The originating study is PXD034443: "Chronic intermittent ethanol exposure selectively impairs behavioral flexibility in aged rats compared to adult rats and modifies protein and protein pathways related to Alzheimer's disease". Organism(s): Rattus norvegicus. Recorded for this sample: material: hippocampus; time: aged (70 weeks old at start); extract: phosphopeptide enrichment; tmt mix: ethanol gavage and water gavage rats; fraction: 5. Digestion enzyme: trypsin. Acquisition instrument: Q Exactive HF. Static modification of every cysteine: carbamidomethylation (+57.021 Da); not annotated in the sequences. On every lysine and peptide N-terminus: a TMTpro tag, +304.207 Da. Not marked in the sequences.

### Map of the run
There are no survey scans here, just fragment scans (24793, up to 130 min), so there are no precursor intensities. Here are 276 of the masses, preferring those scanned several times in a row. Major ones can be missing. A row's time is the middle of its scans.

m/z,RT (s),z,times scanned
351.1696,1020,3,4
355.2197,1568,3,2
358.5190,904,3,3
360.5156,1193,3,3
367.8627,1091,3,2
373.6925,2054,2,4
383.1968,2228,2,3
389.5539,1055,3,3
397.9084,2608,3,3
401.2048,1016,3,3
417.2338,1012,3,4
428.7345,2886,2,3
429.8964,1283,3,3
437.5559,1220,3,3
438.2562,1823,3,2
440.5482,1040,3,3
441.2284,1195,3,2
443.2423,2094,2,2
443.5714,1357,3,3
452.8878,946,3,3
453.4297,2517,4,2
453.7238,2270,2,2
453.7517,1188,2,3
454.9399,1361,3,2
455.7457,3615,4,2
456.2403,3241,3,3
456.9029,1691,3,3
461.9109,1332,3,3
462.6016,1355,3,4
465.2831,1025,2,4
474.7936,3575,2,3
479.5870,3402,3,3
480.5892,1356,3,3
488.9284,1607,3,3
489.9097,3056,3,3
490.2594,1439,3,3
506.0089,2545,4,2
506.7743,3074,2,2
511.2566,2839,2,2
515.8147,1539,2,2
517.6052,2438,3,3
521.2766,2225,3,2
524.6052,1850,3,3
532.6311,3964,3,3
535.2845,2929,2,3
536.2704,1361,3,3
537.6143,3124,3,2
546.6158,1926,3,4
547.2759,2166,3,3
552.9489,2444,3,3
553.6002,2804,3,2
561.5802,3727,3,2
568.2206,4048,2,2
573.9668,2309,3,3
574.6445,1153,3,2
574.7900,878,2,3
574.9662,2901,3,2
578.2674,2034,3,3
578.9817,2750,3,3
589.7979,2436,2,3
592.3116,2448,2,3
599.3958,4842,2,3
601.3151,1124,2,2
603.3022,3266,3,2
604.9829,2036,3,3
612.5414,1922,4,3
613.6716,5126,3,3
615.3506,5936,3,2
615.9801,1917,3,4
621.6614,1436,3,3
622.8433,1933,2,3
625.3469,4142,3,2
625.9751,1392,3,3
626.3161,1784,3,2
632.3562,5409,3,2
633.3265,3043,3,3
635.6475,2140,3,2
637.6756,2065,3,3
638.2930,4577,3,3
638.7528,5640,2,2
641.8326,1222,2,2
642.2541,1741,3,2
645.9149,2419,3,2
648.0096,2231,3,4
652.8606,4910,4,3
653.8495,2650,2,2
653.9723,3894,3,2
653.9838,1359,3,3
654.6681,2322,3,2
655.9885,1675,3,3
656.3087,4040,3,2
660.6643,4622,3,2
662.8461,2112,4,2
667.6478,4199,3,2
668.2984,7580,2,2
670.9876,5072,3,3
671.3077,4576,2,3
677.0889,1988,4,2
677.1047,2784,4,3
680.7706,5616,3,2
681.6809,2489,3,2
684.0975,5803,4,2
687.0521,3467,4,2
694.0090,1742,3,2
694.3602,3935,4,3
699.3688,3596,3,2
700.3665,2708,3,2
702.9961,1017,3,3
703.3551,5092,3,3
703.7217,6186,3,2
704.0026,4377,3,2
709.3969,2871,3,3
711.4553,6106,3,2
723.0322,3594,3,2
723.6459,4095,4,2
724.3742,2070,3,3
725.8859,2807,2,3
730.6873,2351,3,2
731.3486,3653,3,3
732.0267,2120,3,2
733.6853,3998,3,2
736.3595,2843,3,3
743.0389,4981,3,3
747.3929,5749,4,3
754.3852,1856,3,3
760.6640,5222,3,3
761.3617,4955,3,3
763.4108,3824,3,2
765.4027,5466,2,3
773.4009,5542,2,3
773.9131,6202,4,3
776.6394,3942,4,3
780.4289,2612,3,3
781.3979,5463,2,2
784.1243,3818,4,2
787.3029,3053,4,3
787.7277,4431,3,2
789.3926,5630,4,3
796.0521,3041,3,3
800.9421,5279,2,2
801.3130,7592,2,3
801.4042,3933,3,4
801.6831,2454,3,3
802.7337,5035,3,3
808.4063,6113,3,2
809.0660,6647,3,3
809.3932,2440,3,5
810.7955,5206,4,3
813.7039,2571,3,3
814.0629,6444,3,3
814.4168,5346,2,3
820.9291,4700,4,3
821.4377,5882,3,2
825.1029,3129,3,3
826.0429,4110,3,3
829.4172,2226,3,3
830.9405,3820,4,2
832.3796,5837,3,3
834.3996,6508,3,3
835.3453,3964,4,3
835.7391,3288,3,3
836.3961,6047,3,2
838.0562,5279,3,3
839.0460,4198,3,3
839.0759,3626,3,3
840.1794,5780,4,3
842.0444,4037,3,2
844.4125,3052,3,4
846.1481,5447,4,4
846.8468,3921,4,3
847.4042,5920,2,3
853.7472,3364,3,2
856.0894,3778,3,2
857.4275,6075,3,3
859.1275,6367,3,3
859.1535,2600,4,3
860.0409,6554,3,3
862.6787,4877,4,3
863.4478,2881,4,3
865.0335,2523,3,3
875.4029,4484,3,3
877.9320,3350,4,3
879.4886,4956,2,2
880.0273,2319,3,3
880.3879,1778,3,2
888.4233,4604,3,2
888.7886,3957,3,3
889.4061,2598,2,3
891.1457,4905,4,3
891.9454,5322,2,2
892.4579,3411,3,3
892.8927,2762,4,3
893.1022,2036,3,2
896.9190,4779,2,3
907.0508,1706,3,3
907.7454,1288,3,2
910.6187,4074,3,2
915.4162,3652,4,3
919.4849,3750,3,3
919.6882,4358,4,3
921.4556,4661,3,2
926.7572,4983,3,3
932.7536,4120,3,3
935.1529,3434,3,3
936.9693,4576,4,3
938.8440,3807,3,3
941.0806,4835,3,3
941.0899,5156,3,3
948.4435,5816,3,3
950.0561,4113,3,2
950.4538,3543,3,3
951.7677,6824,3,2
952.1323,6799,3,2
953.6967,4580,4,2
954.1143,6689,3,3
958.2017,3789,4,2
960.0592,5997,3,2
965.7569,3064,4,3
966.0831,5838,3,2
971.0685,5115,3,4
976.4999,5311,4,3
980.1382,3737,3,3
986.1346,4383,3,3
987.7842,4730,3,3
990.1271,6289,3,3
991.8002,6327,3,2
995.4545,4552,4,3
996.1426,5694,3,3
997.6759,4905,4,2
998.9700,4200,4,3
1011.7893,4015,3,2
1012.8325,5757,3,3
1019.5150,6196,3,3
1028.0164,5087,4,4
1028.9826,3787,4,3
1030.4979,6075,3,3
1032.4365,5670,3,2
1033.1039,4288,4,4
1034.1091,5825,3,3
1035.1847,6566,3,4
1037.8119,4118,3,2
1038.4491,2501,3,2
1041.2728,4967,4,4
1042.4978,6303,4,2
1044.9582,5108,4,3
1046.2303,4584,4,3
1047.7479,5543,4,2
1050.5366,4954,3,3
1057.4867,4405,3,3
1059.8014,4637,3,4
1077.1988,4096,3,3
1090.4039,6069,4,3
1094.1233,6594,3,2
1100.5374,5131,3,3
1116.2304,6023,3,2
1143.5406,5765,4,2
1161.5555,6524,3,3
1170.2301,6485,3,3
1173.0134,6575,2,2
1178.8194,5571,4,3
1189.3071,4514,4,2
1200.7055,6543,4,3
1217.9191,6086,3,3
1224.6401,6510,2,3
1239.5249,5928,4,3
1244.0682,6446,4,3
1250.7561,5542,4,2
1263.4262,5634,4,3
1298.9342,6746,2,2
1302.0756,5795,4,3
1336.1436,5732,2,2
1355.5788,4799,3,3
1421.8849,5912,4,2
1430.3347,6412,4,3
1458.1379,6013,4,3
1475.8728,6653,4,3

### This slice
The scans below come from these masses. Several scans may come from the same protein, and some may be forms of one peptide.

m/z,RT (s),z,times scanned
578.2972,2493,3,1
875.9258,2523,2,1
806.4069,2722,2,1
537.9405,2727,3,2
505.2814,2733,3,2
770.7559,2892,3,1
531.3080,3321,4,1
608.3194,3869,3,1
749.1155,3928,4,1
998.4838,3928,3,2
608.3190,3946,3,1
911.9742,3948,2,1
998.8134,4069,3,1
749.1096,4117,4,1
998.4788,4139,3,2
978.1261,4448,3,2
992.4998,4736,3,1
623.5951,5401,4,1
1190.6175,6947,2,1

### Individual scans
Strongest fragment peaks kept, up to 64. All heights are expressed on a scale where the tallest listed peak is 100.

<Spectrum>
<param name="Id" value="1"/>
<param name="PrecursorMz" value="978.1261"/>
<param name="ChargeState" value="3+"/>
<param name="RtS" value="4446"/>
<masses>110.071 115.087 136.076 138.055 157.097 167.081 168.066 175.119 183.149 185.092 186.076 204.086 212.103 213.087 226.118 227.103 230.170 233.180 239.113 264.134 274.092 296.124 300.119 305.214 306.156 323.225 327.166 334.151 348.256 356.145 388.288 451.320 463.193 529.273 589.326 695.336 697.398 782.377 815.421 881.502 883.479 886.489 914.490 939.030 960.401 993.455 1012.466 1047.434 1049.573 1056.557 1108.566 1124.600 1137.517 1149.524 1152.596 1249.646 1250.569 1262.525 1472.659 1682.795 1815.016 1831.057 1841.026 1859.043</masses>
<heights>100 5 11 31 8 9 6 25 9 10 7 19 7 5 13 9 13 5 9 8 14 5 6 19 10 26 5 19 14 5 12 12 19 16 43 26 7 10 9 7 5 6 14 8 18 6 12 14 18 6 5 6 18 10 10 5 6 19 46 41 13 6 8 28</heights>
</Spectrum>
Annotated peaks: y1 +R = 175.119; y8 = 960.401; y9 +S = 1047.434; y11 +SQ = 1262.525; y13 +PI = 1472.659; y15 +PL = 1682.795; b6 = 1012.466; b7 +H = 1149.524; b8 +T = 1250.569; b3-H3PO4 = 589.326; b5-H3PO4 = 815.421; b6-H3PO4 = 914.490; b8-H3PO4 = 1152.596; b9-H3PO4 = 1249.646; int SP-CO = 157.097; int SP-H2O = 167.081; int SP = 185.092; int PE = 227.103; int HT = 239.113; imm(H) = 110.071; whole tag = 305.214
Sequence: SNT[Phospho]PEVHTPLPISQSPENESNDR [0.75] or S[Phospho]NTPEVHTPLPISQSPENESNDR [0.25]
From: Histone-lysine N-methyltransferase (Kmt2a, F1M0L3)

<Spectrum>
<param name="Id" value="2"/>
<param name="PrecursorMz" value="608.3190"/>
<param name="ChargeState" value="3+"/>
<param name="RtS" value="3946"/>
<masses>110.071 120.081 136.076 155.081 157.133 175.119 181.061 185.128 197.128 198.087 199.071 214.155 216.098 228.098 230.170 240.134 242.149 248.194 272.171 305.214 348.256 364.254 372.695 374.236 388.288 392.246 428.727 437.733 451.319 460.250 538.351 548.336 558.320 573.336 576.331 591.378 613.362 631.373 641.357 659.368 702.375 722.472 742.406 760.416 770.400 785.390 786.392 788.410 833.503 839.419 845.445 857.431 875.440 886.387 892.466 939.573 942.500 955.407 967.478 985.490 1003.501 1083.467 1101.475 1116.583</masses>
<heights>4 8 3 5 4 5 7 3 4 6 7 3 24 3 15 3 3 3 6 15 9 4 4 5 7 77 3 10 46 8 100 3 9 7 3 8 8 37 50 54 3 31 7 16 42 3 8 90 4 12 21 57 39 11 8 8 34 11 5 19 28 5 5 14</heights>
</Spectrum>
Annotated peaks: y1 +K = 451.319; y2 +S = 538.351; y4 +LA = 722.472; b1 +S = 392.246; b3 +PS = 576.331; b5 +T[Phospho]E = 886.387; b7 +SQ = 1101.475; y3-H2O = 591.378; y5-NH3 = 833.503; b3-H2O = 558.320; b4-H3PO4 = 659.368; b5-H3PO4 = 788.410; b6-H3PO4 = 875.440; b6-H2O = 955.407; b7-H3PO4 = 1003.501; b7-H2O = 1083.467; b8-H3PO4 = 1116.583; a1 = 364.254; a3 = 548.336; int LA-CO = 157.133; int LA = 185.128; int SQ-H2O = 198.087; int QL-CO = 214.155; int SQ = 216.098; int QL = 242.149; whole tag = 305.214
Sequence: SPST[Phospho]ESQLASK [0.85] or SPS[Phospho]TESQLASK [0.15]
From: Beta-adducin (Add2, Q05764)

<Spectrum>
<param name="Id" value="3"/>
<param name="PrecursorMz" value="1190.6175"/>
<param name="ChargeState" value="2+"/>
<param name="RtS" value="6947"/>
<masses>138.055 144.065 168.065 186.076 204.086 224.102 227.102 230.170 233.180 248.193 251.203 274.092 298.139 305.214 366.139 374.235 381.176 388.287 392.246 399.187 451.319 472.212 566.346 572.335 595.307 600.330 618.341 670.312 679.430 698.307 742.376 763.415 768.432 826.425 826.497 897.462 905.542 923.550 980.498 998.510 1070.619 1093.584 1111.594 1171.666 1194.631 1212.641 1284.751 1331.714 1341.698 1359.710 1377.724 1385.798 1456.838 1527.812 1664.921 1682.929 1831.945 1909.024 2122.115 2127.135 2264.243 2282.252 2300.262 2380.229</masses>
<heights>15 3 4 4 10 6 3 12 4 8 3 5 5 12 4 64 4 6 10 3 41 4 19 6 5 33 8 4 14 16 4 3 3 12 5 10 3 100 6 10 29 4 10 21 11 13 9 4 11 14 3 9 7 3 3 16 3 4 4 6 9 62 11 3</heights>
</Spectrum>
Annotated peaks: y1 +K = 451.319; y2 +D = 566.346; y3 +L = 679.430; y4 +F = 826.497; y5 +P = 923.550; y6 +F = 1070.619; y7 +T = 1171.666; y8 +L = 1284.751; y9 +T = 1385.798; y10 +A = 1456.838; y12 +PE = 1682.929; y14 +PE = 1909.024; b1 +S[Phospho] = 472.212; b3 +PE = 698.307; y5-H2O = 905.542; y12-H2O = 1664.921; b3-H3PO4 = 600.330; b5-H3PO4 = 826.425; b6-H3PO4 = 897.462; b7-H3PO4 = 998.510; b8-H3PO4 = 1111.594; b9-H3PO4 = 1212.641; b10-H3PO4 = 1359.710; b14-H3PO4 = 1831.945; a3 = 670.312; prec = 2380.229; int PE = 227.102; int PEA = 298.139; int PEAT = 399.187; whole tag = 305.214
Sequence: S[Phospho]PEPEATLTFPFLDK [0.99]
From: LIM and calponin homology domains 1 (Limch1, A0A8I6ASI2)

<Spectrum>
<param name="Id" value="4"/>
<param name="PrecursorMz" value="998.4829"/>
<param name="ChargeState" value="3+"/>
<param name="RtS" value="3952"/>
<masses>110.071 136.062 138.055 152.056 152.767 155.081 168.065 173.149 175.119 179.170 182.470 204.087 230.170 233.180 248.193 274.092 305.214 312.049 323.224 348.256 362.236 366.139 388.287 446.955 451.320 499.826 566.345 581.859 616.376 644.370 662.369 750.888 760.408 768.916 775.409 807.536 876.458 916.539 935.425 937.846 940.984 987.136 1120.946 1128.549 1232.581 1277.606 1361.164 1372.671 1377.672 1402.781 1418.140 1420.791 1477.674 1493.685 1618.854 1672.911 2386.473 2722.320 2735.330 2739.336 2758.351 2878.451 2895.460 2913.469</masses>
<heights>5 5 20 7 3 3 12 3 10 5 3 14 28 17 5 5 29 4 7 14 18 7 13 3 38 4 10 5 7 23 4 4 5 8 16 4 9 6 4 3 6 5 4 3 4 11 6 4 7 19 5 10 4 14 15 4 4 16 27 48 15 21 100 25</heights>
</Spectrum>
Annotated peaks: y1 +K = 451.320; y2 +D = 566.345; y3^2 +K = 499.826; y7^2 = 750.888; b1 +G = 362.236; b4 +PGQ = 644.370; b5 +M = 775.409; b6 +T = 876.458; b10 = 1277.606; b12 +TD = 1493.685; y7-H3PO4 = 1402.781; y9-H3PO4 = 1618.854; a4 = 616.376; whole tag = 305.214
Sequence: GPGQMTTNADTDGDS[Phospho]YKDK [0.95]
From: Beta-adducin (Add2, Q05764)

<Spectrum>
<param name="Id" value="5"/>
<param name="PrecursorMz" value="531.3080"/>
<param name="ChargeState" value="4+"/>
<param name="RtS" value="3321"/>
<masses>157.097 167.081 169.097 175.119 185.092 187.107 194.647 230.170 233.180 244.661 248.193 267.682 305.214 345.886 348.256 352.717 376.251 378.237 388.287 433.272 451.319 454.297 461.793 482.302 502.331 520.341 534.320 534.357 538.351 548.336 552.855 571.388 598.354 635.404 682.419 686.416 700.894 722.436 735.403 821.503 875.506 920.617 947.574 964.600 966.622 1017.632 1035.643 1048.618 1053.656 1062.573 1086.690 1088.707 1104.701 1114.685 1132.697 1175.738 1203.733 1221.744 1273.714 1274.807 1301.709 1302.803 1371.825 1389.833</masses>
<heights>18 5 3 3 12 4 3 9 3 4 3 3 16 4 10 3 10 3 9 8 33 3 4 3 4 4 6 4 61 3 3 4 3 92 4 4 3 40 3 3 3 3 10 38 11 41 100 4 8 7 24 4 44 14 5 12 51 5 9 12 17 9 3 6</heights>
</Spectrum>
Annotated peaks: y1 +K = 451.319; y2 +S = 538.351; y3 +P = 635.404; y4 +S = 722.436; y5 +V = 821.503; b1 +A = 376.251; b2 +G = 433.272; b3 +T = 534.320; b4 +K = 966.622; b7 +S[Phospho]PA = 1301.709; b8^2 +V = 700.894; y2-H2O = 520.341; y4-H2O^2 = 352.717; y6-NH3 = 875.506; b5-H3PO4 = 1035.643; b6-H3PO4 = 1132.697; b7-H3PO4 = 1203.733; b8-H3PO4 = 1302.803; b9-H3PO4 = 1389.833; b9-H2O^2 = 735.403; a1 = 348.256; a7 = 1273.714; int SP-CO = 157.097; int SP-H2O = 167.081; int PA = 169.097; int SP = 185.092; int VS = 187.107; int TK = 534.357; whole tag = 305.214
Sequence: AGTKS[Phospho]PAVSPSK [0.99]
From: Beta-adducin (Add2, Q05764)

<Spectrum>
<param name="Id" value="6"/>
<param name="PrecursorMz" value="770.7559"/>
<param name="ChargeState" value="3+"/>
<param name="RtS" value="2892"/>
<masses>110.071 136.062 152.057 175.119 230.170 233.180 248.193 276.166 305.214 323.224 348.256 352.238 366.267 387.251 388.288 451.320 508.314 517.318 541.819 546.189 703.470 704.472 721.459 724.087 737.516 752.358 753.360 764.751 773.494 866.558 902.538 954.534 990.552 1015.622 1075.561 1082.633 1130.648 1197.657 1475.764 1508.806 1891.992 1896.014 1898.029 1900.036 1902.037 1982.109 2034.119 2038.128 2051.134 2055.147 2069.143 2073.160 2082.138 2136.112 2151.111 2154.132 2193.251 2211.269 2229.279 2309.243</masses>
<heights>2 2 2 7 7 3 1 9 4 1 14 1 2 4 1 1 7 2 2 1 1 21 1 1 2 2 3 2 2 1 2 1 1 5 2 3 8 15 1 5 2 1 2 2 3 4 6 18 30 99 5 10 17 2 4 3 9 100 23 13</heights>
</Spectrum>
Annotated peaks: y1 +R = 175.119; y3 +PK = 704.472; b1 +K = 737.516; b2 +E = 866.558; b4 +TD = 1082.633; b4^2 = 541.819; b5 +D = 1197.657; y4-H3PO4 = 773.494; y4-H3PO4^2 = 387.251; y5-H3PO4 = 902.538; y6-H3PO4 = 1015.622; y6-H3PO4^2 = 508.314; y7-H3PO4 = 1130.648; y10-H3PO4 = 1475.764; b8-H3PO4 = 1508.806; prec-H2O^3 = 764.751; whole tag = 305.214
Sequence: KETDDIES[Phospho]PKR [0.99]
From: LIM and calponin homology domains 1 (Limch1, A0A8I6ASI2)

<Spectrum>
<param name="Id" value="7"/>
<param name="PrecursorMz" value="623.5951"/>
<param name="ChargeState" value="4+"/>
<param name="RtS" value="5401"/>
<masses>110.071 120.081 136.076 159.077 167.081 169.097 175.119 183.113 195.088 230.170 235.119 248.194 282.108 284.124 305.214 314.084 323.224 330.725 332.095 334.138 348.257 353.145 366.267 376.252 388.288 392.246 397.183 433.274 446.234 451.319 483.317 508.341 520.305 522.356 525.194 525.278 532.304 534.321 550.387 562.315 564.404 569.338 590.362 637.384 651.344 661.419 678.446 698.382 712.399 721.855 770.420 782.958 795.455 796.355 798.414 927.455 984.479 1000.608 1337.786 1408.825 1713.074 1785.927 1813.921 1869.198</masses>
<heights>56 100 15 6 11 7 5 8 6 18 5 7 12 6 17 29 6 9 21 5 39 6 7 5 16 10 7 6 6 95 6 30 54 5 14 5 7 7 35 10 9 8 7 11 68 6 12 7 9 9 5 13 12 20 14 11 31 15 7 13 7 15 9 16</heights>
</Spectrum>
Annotated peaks: y1 +K = 451.319; y2 +V = 550.387; y3 +Q = 678.446; y7 = 1000.608; y8^2 +H = 569.338; y10 +TV = 1337.786; y11 +A = 1408.825; y13^2 +GV = 782.958; b1 +S = 392.246; b2 +Q = 520.305; b3 +M = 651.344; b4 +F = 798.414; b5 +E = 927.455; b6 +G = 984.479; b15 = 1813.921; y3-NH3 = 661.419; a4 = 770.420; a15 = 1785.927; int S[Dehydrated]P = 167.081; int HG = 195.088; int FEG = 334.138; imm(H) = 110.071; imm(F) = 120.081; whole tag = 305.214
Sequence: SQMFEGVATVHGS[Dehydrated]PVQVK [0.85] or other [0.15]
From: LIM and calponin homology domains 1 (Limch1, A0A8I6ASI2)

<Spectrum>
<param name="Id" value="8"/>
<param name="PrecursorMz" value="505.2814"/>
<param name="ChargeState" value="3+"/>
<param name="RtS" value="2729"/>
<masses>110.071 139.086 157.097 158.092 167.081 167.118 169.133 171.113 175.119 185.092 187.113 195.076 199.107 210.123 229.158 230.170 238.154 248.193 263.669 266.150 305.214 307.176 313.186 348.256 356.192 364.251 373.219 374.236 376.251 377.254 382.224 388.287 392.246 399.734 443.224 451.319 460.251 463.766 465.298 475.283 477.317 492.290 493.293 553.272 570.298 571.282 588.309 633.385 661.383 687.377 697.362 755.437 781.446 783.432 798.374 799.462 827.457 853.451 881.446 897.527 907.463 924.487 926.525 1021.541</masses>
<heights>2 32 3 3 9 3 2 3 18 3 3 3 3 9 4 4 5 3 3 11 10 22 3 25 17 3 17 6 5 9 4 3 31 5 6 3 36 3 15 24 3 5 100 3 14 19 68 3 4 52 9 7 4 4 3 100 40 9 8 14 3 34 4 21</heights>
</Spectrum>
Annotated peaks: y1 +R = 175.119; y3 +PT = 373.219; y3^2 = 187.113; y4 +S = 460.251; y5 +Q = 588.309; y6 +V = 687.377; y8 +S[Dehydrated]P = 853.451; y9 +A = 924.487; y10 +P = 1021.541; b1 +S = 392.246; b2 +T = 493.293; b4 +PA = 661.383; b6 +S[Dehydrated]P = 827.457; b7 +V = 926.525; y1-NH3 = 158.092; y3-NH3 = 356.192; y4-NH3 = 443.224; y5-H2O = 570.298; y5-NH3 = 571.282; y9-NH3 = 907.463; b2-H2O = 475.283; a1 = 364.251; a2 = 465.298; a4 = 633.385; a6 = 799.462; int S[Dehydrated]P-CO = 139.086; int SP-CO = 157.097; int S[Dehydrated]P = 167.081; int TP-CO = 171.113; int SP = 185.092; int TP = 199.107; int S[Dehydrated]PV = 266.150; whole tag = 305.214
Sequence: STPAS[Dehydrated]PVQSPTR [0.90]
From: Beta-adducin (Add2, Q05764)

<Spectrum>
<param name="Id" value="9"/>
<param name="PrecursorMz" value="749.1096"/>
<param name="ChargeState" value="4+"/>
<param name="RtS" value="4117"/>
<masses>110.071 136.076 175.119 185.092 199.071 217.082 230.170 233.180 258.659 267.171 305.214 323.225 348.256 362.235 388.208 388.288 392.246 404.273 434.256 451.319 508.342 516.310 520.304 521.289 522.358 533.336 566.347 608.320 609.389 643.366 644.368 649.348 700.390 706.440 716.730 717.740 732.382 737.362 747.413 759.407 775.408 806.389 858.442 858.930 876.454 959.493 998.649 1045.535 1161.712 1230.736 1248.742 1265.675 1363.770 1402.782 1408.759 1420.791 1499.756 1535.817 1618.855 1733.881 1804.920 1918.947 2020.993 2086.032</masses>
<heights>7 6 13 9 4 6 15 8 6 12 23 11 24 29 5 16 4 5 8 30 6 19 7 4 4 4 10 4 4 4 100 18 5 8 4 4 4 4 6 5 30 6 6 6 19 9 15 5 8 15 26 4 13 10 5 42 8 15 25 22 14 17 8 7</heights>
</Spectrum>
Same neutral mass as scan 4, at another charge, but 3 min later. Recurring here: that scan's b1, b4, b5, b6, y1 and y2.
Annotated peaks: y1 +K = 451.319; y2 +D = 566.347; y3 +K = 998.649; y4 +Y = 1161.712; b1 +G = 362.235; b3 +PG = 516.310; b4 +Q = 644.368; b5 +M = 775.408; b6 +T = 876.454; y5-H3PO4 = 1230.736; y7-H3PO4 = 1402.782; y8-H3PO4^2 = 759.407; y9-H3PO4 = 1618.855; y10-H3PO4 = 1733.881; y11-H3PO4 = 1804.920; y12-H3PO4 = 1918.947; b6-H2O = 858.442; b7-H2O = 959.493; a5 = 747.413; int DT-H2O = 199.071; int DT = 217.082; imm(Y) = 136.076; whole tag = 305.214
Sequence: GPGQMTTNADTDGDS[Phospho]YKDK [0.80] or GPGQMTTNADT[Phospho]DGDSYKDK [0.10]
From: Beta-adducin (Add2, Q05764)

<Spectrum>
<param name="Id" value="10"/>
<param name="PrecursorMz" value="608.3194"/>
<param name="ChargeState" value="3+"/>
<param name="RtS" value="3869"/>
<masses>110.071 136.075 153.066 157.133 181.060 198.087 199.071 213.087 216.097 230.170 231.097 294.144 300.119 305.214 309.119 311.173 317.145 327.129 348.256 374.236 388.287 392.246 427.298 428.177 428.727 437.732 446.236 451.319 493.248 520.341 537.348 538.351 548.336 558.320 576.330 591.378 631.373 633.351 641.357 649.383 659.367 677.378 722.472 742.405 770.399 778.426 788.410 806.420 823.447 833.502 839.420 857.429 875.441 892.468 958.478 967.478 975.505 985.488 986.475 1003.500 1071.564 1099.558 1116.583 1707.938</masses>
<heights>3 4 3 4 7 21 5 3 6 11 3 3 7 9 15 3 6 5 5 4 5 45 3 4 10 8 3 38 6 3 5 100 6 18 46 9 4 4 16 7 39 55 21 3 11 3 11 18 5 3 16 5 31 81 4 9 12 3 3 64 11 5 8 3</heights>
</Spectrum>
Same precursor as scan 2. A modification may sit on another residue here, which would move the fragments between the two sites. The peaks in common include that scan's b1, b3, y1, y2 and y4.
Annotated peaks: y1 +K = 451.319; y2 +S = 538.351; y4 +LA = 722.472; b1 +S = 392.246; b3 +PS = 576.330; b4 +T = 677.378; b5 +E = 806.420; y2-H2O = 520.341; y3-H2O = 591.378; y5-NH3 = 833.502; b3-H2O = 558.320; b4-H2O = 659.367; b5-H2O = 788.410; b6-H3PO4 = 875.441; b7-H3PO4 = 1003.500; b8-H3PO4 = 1116.583; a3 = 548.336; a4 = 649.383; a5 = 778.426; int TE-H2O = 213.087; int TE = 231.097; whole tag = 305.214
Sequence: SPSTES[Phospho]QLASK [0.99]
From: Beta-adducin (Add2, Q05764)

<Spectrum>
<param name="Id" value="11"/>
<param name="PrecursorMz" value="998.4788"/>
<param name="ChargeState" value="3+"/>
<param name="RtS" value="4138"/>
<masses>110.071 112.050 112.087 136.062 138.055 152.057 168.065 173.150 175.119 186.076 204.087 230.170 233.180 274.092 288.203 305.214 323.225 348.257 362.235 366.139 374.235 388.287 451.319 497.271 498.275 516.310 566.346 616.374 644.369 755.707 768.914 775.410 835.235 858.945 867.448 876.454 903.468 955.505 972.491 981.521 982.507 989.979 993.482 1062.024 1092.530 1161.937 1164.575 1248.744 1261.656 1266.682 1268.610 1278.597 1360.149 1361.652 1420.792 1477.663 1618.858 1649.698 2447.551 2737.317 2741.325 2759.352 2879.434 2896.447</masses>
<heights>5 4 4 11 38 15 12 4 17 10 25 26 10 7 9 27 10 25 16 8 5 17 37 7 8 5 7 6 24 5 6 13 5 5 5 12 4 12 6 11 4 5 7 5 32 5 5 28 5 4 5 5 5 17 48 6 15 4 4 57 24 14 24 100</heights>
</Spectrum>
Same precursor as scan 4, but 3 min later. A modification may sit on another residue here, which would move the fragments between the two sites. The peaks in common include that scan's b1, b4, b5, b6, y1 and y2.
Annotated peaks: y1 +K = 451.319; y2 +D = 566.346; y5 +SYK = 1248.744; y7 +GD = 1420.792; b1 +G = 362.235; b3 +PG = 516.310; b4 +Q = 644.369; b5 +M = 775.410; b6 +T = 876.454; y9-H3PO4 = 1618.858; y10-H3PO4^2 = 867.448; a4 = 616.374; whole tag = 305.214
Sequence: GPGQMTTNADT[Phospho]DGDSYKDK [0.75] or GPGQMTT[Phospho]NADTDGDSYKDK [0.15] or other [0.10]
From: Beta-adducin (Add2, Q05764)

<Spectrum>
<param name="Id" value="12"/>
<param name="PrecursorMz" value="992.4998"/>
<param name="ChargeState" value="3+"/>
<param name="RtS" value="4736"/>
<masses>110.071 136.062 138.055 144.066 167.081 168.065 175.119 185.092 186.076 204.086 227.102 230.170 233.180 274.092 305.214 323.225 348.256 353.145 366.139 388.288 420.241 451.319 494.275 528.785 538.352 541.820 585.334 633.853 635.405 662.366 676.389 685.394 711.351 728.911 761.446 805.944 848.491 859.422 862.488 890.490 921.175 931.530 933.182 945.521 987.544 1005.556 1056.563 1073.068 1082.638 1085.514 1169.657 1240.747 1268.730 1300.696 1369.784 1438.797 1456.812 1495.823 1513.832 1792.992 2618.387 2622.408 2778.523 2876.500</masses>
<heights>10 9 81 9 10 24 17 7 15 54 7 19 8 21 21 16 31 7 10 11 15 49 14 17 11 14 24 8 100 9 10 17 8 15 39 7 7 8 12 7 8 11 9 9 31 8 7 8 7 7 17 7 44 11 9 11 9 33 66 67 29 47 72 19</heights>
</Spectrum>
Annotated peaks: y1 +K = 451.319; y2 +S = 538.352; y3 +P = 635.405; y5 +GS[Phospho] = 859.422; y7 +PE = 1085.514; b1 +D = 420.241; b4 +KTE = 1082.638; b4^2 = 541.820; b5 +S = 1169.657; b5^2 = 585.334; b6 +V = 1268.730; b7 +T = 1369.784; b7^2 = 685.394; b8 +S = 1456.812; b8^2 = 728.911; b9 +G = 1513.832; b10^2 +P = 805.944; b11^2 +L = 862.488; y5-H3PO4 = 761.446; y6-H3PO4 = 890.490; y7-H3PO4 = 987.544; y7-H3PO4^2 = 494.275; y11-H3PO4^2 = 711.351; b7-H2O^2 = 676.389; b8-H2O = 1438.797; b9-H2O = 1495.823; b12-H3PO4 = 1792.992; b13-H3PO4^2 = 945.521; int PS-H2O = 167.081; int PS = 185.092; int PE = 227.102; whole tag = 305.214
Sequence: DKTESVTSGPLS[Phospho]PEGS[Phospho]PSK [0.99]
From: Beta-adducin (Add2, Q05764)

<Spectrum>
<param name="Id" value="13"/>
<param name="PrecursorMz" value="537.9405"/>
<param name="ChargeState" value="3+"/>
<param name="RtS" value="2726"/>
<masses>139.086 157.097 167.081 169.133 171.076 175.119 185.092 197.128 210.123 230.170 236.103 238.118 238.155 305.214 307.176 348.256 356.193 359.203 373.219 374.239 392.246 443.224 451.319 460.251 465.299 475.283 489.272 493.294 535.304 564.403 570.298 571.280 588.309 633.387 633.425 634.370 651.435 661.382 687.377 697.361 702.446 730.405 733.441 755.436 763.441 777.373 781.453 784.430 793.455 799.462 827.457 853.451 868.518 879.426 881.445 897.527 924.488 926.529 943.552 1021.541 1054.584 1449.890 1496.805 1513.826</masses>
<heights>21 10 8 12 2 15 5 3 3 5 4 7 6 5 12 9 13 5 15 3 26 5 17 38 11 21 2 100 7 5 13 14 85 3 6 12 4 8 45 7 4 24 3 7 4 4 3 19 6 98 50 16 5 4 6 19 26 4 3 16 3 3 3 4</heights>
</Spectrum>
Compared with scan 8, the neutral mass is about 97.98 Da heavier. Shared peaks include scan 8's b1, b2, b4, y1, y3, y4, y5 and y6.
Annotated peaks: y1 +R = 175.119; y3 +PT = 373.219; y4 +S = 460.251; y5 +Q = 588.309; y6 +V = 687.377; y7 +P = 784.430; b1 +S = 392.246; b2 +T = 493.294; b4 +PA = 661.382; y3-NH3 = 356.193; y4-NH3 = 443.224; y5-H2O = 570.298; y5-NH3 = 571.280; y8-H3PO4 = 853.451; y9-H3PO4 = 924.488; y10-H3PO4 = 1021.541; b2-H2O = 475.283; b5-H3PO4 = 730.405; b6-H3PO4 = 827.457; b7-H3PO4 = 926.529; b8-H3PO4 = 1054.584; a2 = 465.299; a4 = 633.387; int SP-CO = 157.097; int SP-H2O = 167.081; int PV-CO = 169.133; int SP = 185.092; int PV = 197.128; whole tag = 305.214
Sequence: STPAS[Phospho]PVQSPTR [0.99]
From: Beta-adducin (Add2, Q05764)

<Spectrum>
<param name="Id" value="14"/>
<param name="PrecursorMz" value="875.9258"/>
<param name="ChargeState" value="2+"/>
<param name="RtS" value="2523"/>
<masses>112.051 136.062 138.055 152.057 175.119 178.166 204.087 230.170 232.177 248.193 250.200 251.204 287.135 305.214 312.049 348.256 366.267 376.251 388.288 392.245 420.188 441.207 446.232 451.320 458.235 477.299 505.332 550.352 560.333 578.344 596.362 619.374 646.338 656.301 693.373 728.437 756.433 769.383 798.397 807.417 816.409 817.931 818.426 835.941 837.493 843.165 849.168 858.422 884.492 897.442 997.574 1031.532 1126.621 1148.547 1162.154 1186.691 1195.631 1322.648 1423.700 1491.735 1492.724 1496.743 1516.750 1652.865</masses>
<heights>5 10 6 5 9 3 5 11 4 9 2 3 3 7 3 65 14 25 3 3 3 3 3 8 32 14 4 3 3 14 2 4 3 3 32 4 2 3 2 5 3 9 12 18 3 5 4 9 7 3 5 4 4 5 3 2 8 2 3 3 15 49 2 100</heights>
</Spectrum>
Annotated peaks: y1 +R = 175.119; y4 +PGE = 458.235; b1 +S = 392.245; b2 +I = 505.332; b3 +N = 619.374; b4 +H = 756.433; b5 +Q = 884.492; b6 +I = 997.574; b7 +E = 1126.621; y2-NH3 = 287.135; y4-NH3 = 441.207; y6-H3PO4 = 656.301; y7-H3PO4 = 769.383; y8-H3PO4 = 897.442; y10-H3PO4 = 1148.547; b8-H3PO4 = 1195.631; a4 = 728.437; whole tag = 305.214
Sequence: SINHQIES[Phospho]PGER [0.99]
From: LIM and calponin homology domains 1 (Limch1, A0A8I6ASI2)

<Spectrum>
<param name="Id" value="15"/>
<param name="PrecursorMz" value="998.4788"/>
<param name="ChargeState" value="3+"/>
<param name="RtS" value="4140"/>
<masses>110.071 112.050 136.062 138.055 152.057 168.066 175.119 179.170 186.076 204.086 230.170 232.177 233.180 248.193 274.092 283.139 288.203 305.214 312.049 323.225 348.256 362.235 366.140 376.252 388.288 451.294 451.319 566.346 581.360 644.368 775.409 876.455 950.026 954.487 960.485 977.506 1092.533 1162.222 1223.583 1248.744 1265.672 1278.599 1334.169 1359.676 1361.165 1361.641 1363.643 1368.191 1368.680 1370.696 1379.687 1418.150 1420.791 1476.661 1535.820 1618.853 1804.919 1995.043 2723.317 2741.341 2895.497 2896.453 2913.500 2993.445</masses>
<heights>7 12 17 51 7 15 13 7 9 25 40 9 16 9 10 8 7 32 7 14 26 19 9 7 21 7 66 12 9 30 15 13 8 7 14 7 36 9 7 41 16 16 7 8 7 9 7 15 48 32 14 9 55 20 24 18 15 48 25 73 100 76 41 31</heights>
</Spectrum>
The same precursor as scan 4, but 3 min later. A modification may sit on another residue here, which would move the fragments between the two sites. Shared peaks include that scan's b1, b4, b5, b6, y1 and y2.
Annotated peaks: y1 +K = 451.319; y2 +D = 566.346; y4^2 +YK = 581.360; y5 +S = 1248.744; y7 +GD = 1420.791; y8 +D = 1535.820; b1 +G = 362.235; b4 +PGQ = 644.368; b5 +M = 775.409; b6 +T = 876.455; b7 +T = 977.506; y9-H3PO4 = 1618.853; y11-H3PO4 = 1804.919; b7-NH3 = 960.485; prec = 2993.445; int PGQ = 283.139; whole tag = 305.214
Sequence: GPGQMTTNADT[Phospho]DGDSYKDK [0.85] or other [0.15]
From: Beta-adducin (Add2, Q05764)

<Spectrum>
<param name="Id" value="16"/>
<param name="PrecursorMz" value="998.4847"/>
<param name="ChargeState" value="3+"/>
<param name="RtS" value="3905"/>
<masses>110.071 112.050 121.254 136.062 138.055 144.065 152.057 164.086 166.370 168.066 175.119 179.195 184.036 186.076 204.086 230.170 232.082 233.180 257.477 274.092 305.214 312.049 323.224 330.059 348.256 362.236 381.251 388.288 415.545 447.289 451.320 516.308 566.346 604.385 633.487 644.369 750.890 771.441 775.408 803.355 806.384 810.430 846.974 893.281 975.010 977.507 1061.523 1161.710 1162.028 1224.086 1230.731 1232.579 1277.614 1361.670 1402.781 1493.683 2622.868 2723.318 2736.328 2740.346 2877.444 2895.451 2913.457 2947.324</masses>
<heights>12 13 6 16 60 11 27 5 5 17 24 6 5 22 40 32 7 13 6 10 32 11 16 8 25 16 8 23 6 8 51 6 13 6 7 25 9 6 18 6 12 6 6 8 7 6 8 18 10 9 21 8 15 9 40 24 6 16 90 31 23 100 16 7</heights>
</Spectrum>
Same precursor as scan 4. Recurring here: scan 4's b1, b4, b5, b10, b12, y1, y2 and y7^2.
Annotated peaks: y1 +K = 451.320; y2 +D = 566.346; y4 +YK = 1161.710; y7^2 +GDS[Phospho] = 750.890; b1 +G = 362.236; b3 +PG = 516.308; b4 +Q = 644.369; b5 +M = 775.408; b7 +TT = 977.507; b10 +NAD = 1277.614; b12 +TD = 1493.683; y5-H3PO4 = 1230.731; y7-H3PO4 = 1402.781; whole tag = 305.214
Sequence: GPGQMTTNADTDGDS[Phospho]YKDK [0.99]
From: Beta-adducin (Add2, Q05764)

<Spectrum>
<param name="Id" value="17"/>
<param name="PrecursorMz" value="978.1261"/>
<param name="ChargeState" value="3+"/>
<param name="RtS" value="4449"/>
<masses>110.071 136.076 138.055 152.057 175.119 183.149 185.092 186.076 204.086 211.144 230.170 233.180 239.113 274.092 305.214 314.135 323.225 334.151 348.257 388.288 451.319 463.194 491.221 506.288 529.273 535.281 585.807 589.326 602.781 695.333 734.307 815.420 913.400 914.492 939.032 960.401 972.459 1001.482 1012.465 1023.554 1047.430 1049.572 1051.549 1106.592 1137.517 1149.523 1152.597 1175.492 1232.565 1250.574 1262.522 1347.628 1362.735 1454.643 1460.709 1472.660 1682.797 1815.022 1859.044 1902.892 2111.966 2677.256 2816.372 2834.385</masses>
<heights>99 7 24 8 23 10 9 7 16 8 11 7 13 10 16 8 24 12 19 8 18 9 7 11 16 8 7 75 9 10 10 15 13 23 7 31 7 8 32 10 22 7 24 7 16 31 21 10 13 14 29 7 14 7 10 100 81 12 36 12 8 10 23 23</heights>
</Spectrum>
Annotated peaks: y1 +R = 175.119; y4 +SND = 491.221; y6 +NE = 734.307; y8 +PE = 960.401; y9 +S = 1047.430; y10 +Q = 1175.492; y11 +S = 1262.522; y13 +PI = 1472.660; y15 +PL = 1682.797; b2 +SN = 506.288; b5 +T[Phospho]PE = 913.400; b6 +V = 1012.465; b7 +H = 1149.523; b8 +T = 1250.574; b9 +P = 1347.628; b10 +L = 1460.709; y13-H2O = 1454.643; y17-H2O = 1902.892; y18-H2O^2 = 1001.482; b3-H3PO4 = 589.326; b5-H3PO4 = 815.420; b6-H3PO4 = 914.492; b7-H3PO4 = 1051.549; b8-H3PO4 = 1152.597; b8-H2O = 1232.565; b10-H3PO4 = 1362.735; prec-NH3^3 = 972.459; int PL-CO = 183.149; int SP = 185.092; int PL = 211.144; int HT = 239.113; int SPE = 314.135; imm(H) = 110.071; whole tag = 305.214
Sequence: SNT[Phospho]PEVHTPLPISQSPENESNDR [0.99]
From: Histone-lysine N-methyltransferase (Kmt2a, F1M0L3)

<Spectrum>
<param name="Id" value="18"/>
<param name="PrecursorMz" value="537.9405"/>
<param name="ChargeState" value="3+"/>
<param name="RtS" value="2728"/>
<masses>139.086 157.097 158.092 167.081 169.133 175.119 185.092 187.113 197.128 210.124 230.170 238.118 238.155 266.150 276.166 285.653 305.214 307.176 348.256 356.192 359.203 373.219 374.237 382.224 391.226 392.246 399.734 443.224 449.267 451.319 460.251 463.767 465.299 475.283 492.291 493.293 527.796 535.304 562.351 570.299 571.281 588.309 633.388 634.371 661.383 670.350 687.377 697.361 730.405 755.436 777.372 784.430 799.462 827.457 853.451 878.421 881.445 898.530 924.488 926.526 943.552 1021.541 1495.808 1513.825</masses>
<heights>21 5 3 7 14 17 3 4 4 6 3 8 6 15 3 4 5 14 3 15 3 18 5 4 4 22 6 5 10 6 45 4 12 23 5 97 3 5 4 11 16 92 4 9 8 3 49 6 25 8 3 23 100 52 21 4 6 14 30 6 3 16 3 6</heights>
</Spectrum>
Same precursor as scan 13 and at about the same time. The peaks in common include scan 13's b2, b4, y1, y3, y4, y5, y6 and y7.
Annotated peaks: y1 +R = 175.119; y2 +T = 276.166; y3 +P = 373.219; y3^2 = 187.113; y4 +S = 460.251; y5 +Q = 588.309; y6 +V = 687.377; y7 +P = 784.430; b1 +S = 392.246; b2 +T = 493.293; b4 +PA = 661.383; y1-NH3 = 158.092; y3-NH3 = 356.192; y4-NH3 = 443.224; y5-H2O = 570.299; y5-NH3 = 571.281; y5-H2O^2 = 285.653; y6-NH3 = 670.350; y8-H3PO4 = 853.451; y9-H3PO4 = 924.488; y10-H3PO4 = 1021.541; b2-H2O = 475.283; b5-H3PO4 = 730.405; b6-H3PO4 = 827.457; b7-H3PO4 = 926.526; a2 = 465.299; a3 = 562.351; a4 = 633.388; int SP-CO = 157.097; int SP-H2O = 167.081; int PV-CO = 169.133; int SP = 185.092; int PV = 197.128; whole tag = 305.214
Sequence: STPAS[Phospho]PVQSPTR [0.99]
From: Beta-adducin (Add2, Q05764)

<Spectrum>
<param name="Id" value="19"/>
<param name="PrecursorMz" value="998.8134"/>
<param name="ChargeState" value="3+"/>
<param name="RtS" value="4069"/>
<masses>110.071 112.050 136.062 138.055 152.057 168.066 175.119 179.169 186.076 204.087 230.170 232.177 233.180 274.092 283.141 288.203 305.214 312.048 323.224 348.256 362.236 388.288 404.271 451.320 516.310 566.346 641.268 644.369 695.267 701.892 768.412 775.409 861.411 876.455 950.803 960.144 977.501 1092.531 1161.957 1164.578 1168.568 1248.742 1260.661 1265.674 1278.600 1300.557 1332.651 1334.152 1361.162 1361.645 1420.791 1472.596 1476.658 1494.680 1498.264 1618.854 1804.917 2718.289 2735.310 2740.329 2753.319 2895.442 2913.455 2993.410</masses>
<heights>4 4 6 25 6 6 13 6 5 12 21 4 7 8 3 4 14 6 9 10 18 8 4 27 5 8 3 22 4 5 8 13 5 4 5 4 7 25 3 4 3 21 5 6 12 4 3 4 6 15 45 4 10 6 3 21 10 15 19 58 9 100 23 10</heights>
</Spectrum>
Compared with scan 16, the neutral mass is about 0.99 Da heavier. The peaks in common include that scan's b1, b3, b4, b5, b7, y1 and y2. Shifted by that mass: scan 16's b10 to 1278.600.
Annotated peaks: y1 +K = 451.320; y2 +D = 566.346; y5 +SYK = 1248.742; y7 +GD = 1420.791; y8^2 +D = 768.412; b1 +G = 362.236; b3 +PG = 516.310; b4 +Q = 644.369; b5 +M = 775.409; b6 +T = 876.455; b7 +T = 977.501; b8 +N[Deamidated] = 1092.531; b10 +AD = 1278.600; y7-H2O^2 = 701.892; y9-H3PO4 = 1618.854; y11-H3PO4 = 1804.917; b12-H3PO4 = 1476.658; int PGQ = 283.141; whole tag = 305.214
Sequence: GPGQMTTN[Deamidated]ADT[Phospho]DGDSYKDK [0.90]
From: Beta-adducin (Add2, Q05764)

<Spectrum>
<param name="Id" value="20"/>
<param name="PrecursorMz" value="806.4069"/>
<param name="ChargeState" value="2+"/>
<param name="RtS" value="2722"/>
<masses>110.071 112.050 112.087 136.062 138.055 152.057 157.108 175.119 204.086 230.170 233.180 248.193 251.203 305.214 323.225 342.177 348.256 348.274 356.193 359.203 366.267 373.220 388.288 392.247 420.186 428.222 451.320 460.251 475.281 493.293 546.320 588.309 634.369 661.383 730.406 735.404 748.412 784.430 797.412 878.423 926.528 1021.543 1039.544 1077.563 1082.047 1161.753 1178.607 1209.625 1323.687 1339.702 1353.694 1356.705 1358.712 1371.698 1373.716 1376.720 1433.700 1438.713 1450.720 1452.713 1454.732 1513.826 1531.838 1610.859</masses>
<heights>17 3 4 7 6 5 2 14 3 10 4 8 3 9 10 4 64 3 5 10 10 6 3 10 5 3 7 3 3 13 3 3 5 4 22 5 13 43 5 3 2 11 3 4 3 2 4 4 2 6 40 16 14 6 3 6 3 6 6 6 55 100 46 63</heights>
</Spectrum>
The same neutral mass as scan 13, in a different charge state and at about the same time. Recurring here: scan 13's b1, b2, b4, y1, y3, y4, y5 and y7.
Annotated peaks: y1 +R = 175.119; y3 +PT = 373.220; y4 +S = 460.251; y5 +Q = 588.309; y7 +PV = 784.430; b1 +S = 392.247; b2 +T = 493.293; b4 +PA = 661.383; y1-H2O = 157.108; y3-NH3 = 356.193; y10-H3PO4 = 1021.543; b2-H2O = 475.281; b5-H3PO4 = 730.406; b7-H3PO4 = 926.528; imm(R-NH3) = 112.087; whole tag = 305.214
Sequence: STPAS[Phospho]PVQSPTR [0.99]
From: Beta-adducin (Add2, Q05764)

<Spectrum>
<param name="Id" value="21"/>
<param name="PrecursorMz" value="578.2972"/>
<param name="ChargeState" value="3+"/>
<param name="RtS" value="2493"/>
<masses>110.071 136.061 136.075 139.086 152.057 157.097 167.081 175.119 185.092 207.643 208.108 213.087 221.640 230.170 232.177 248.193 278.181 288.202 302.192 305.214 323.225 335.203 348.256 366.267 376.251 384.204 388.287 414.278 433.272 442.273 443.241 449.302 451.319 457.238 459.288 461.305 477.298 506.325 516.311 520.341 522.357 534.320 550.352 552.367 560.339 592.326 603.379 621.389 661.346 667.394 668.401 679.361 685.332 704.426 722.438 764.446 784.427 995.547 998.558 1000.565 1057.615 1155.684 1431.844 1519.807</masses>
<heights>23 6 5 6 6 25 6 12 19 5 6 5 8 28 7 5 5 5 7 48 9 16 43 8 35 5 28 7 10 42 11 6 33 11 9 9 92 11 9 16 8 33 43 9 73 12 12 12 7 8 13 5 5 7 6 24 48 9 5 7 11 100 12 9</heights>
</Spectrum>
Annotated peaks: y1 +K = 451.319; b1 +H = 442.273; b1^2 = 221.640; b2^2 +L = 278.181; b3^2 +N = 335.203; b4 +D = 784.427; b5^2 +E = 457.238; y2-H3PO4 = 520.341; y3-H3PO4 = 621.389; y4-H3PO4 = 722.438; b4-NH3^2 = 384.204; a1 = 414.278; imm(H) = 110.071; whole tag = 305.214
Sequence: HLNDETTS[Phospho]K [0.95]
From: Fam49b protein (Cyrib, B2GUZ9)

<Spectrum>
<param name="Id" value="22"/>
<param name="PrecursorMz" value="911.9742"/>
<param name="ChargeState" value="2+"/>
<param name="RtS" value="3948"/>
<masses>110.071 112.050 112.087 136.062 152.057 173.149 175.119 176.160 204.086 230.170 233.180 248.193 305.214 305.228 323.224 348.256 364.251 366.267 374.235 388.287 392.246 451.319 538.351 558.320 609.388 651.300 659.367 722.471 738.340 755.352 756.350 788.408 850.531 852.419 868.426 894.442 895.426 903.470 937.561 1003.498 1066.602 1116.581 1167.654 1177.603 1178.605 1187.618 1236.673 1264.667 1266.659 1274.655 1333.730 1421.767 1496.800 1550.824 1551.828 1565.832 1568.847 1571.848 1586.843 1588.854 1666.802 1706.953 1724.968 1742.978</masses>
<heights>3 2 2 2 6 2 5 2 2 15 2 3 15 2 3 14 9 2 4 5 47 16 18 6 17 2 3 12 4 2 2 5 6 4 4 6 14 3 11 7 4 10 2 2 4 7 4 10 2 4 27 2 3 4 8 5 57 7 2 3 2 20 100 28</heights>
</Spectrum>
Same neutral mass as scan 2, in a different charge state and at about the same time. A modification may sit on another residue here, which would move the fragments between the two sites. The peaks in common include that scan's b1, y1, y2 and y4.
Annotated peaks: y1 +K = 451.319; y2 +S = 538.351; y3 +A = 609.388; y4 +L = 722.471; y5 +Q = 850.531; y6 +S = 937.561; y7 +E = 1066.602; y8 +T = 1167.654; b1 +S = 392.246; y9-H3PO4 = 1236.673; y10-H3PO4 = 1333.730; b3-H3PO4 = 558.320; b4-H3PO4 = 659.367; b5-H3PO4 = 788.408; b7-H3PO4 = 1003.498; b8-H3PO4 = 1116.581; b9-H3PO4 = 1187.618; b10-H3PO4 = 1274.655; a1 = 364.251; whole tag = 305.214
Sequence: SPS[Phospho]TESQLASK [0.98]
From: Beta-adducin (Add2, Q05764)

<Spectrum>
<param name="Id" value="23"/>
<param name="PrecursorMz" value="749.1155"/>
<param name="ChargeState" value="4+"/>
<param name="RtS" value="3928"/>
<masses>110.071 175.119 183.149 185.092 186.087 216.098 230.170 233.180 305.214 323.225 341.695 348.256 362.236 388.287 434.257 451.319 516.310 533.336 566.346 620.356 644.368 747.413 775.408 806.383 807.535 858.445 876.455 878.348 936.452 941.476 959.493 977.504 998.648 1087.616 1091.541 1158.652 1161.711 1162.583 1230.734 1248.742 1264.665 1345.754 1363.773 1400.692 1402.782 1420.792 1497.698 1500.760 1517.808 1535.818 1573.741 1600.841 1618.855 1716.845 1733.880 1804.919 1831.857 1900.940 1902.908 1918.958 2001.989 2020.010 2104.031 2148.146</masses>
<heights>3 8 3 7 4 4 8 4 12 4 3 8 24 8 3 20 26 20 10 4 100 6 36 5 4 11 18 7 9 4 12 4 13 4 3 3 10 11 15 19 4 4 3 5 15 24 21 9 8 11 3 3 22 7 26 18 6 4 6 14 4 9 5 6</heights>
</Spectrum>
The same neutral mass as scan 16, at another charge and at about the same time. A modification may sit on another residue here, which would move the fragments between the two sites. Recurring here: scan 16's b1, b3, b4, b5, b7, y1, y2 and y4.
Annotated peaks: y1 +K = 451.319; y2 +D = 566.346; y3 +K = 998.648; y4 +Y = 1161.711; y5 +S = 1248.742; y6 +D = 1363.773; y7 +G = 1420.792; y8 +D = 1535.818; y9 +T[Phospho] = 1716.845; y10 +D = 1831.857; y11 +A = 1902.908; b1 +G = 362.236; b3 +PG = 516.310; b4 +Q = 644.368; b5 +M = 775.408; b6 +T = 876.455; b7 +T = 977.504; b8 +N = 1091.541; b9 +A = 1162.583; y5-H2O = 1230.734; y6-H2O = 1345.754; y7-H2O = 1402.782; y8-H2O = 1517.808; y9-H3PO4 = 1618.855; y10-H3PO4 = 1733.880; y11-H3PO4 = 1804.919; y12-H3PO4 = 1918.958; y13-H3PO4 = 2020.010; b6-H2O = 858.445; b7-H2O = 959.493; a5 = 747.413; int GQ = 186.087; int TN = 216.098; whole tag = 305.214
Sequence: GPGQMTTNADT[Phospho]DGDSYKDK [0.55] or GPGQMTTNADTDGDS[Phospho]YKDK [0.40]
From: Beta-adducin (Add2, Q05764)

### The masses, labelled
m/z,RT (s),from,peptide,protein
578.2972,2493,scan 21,HLNDETTS[Phospho]K,Cyrib
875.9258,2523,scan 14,SINHQIES[Phospho]PGER,Limch1
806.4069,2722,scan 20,STPAS[Phospho]PVQSPTR,Add2
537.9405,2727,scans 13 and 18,STPAS[Phospho]PVQSPTR,Add2
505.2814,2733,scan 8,STPAS[Dehydrated]PVQSPTR,Add2
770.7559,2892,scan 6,KETDDIES[Phospho]PKR,Limch1
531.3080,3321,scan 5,AGTKS[Phospho]PAVSPSK,Add2
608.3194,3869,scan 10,SPSTES[Phospho]QLASK,Add2
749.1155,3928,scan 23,GPGQMTTNADT[Phospho]DGDSYKDK (site uncertain),Add2
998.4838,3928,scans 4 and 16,GPGQMTTNADTDGDS[Phospho]YKDK,Add2
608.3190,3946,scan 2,SPST[Phospho]ESQLASK (site uncertain),Add2
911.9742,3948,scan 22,SPS[Phospho]TESQLASK,Add2
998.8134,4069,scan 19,GPGQMTTN[Deamidated]ADT[Phospho]DGDSYKDK,Add2
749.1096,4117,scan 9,GPGQMTTNADTDGDS[Phospho]YKDK (site uncertain),Add2
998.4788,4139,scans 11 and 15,GPGQMTTNADT[Phospho]DGDSYKDK,Add2
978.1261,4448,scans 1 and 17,SNT[Phospho]PEVHTPLPISQSPENESNDR,Kmt2a
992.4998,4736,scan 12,DKTESVTSGPLS[Phospho]PEGS[Phospho]PSK,Add2
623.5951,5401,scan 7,SQMFEGVATVHGS[Dehydrated]PVQVK,Limch1
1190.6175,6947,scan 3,S[Phospho]PEPEATLTFPFLDK,Limch1

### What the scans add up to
- Scans 2, 4, 5, 8, 9, 10, 11, 12, 13, 15, 16, 18, 19, 20, 22 and 23: 5 peptides of Beta-adducin (Add2, Q05764). These scans cover residues 530-540, 598-621 and 664-699 of its 725 residues.
- Scans 3, 6, 7 and 14: 4 peptides of LIM and calponin homology domains 1 (Limch1, A0A8I6ASI2). These scans cover residues 162-172, 579-596, 708-722 and 956-967 of its 1073 residues.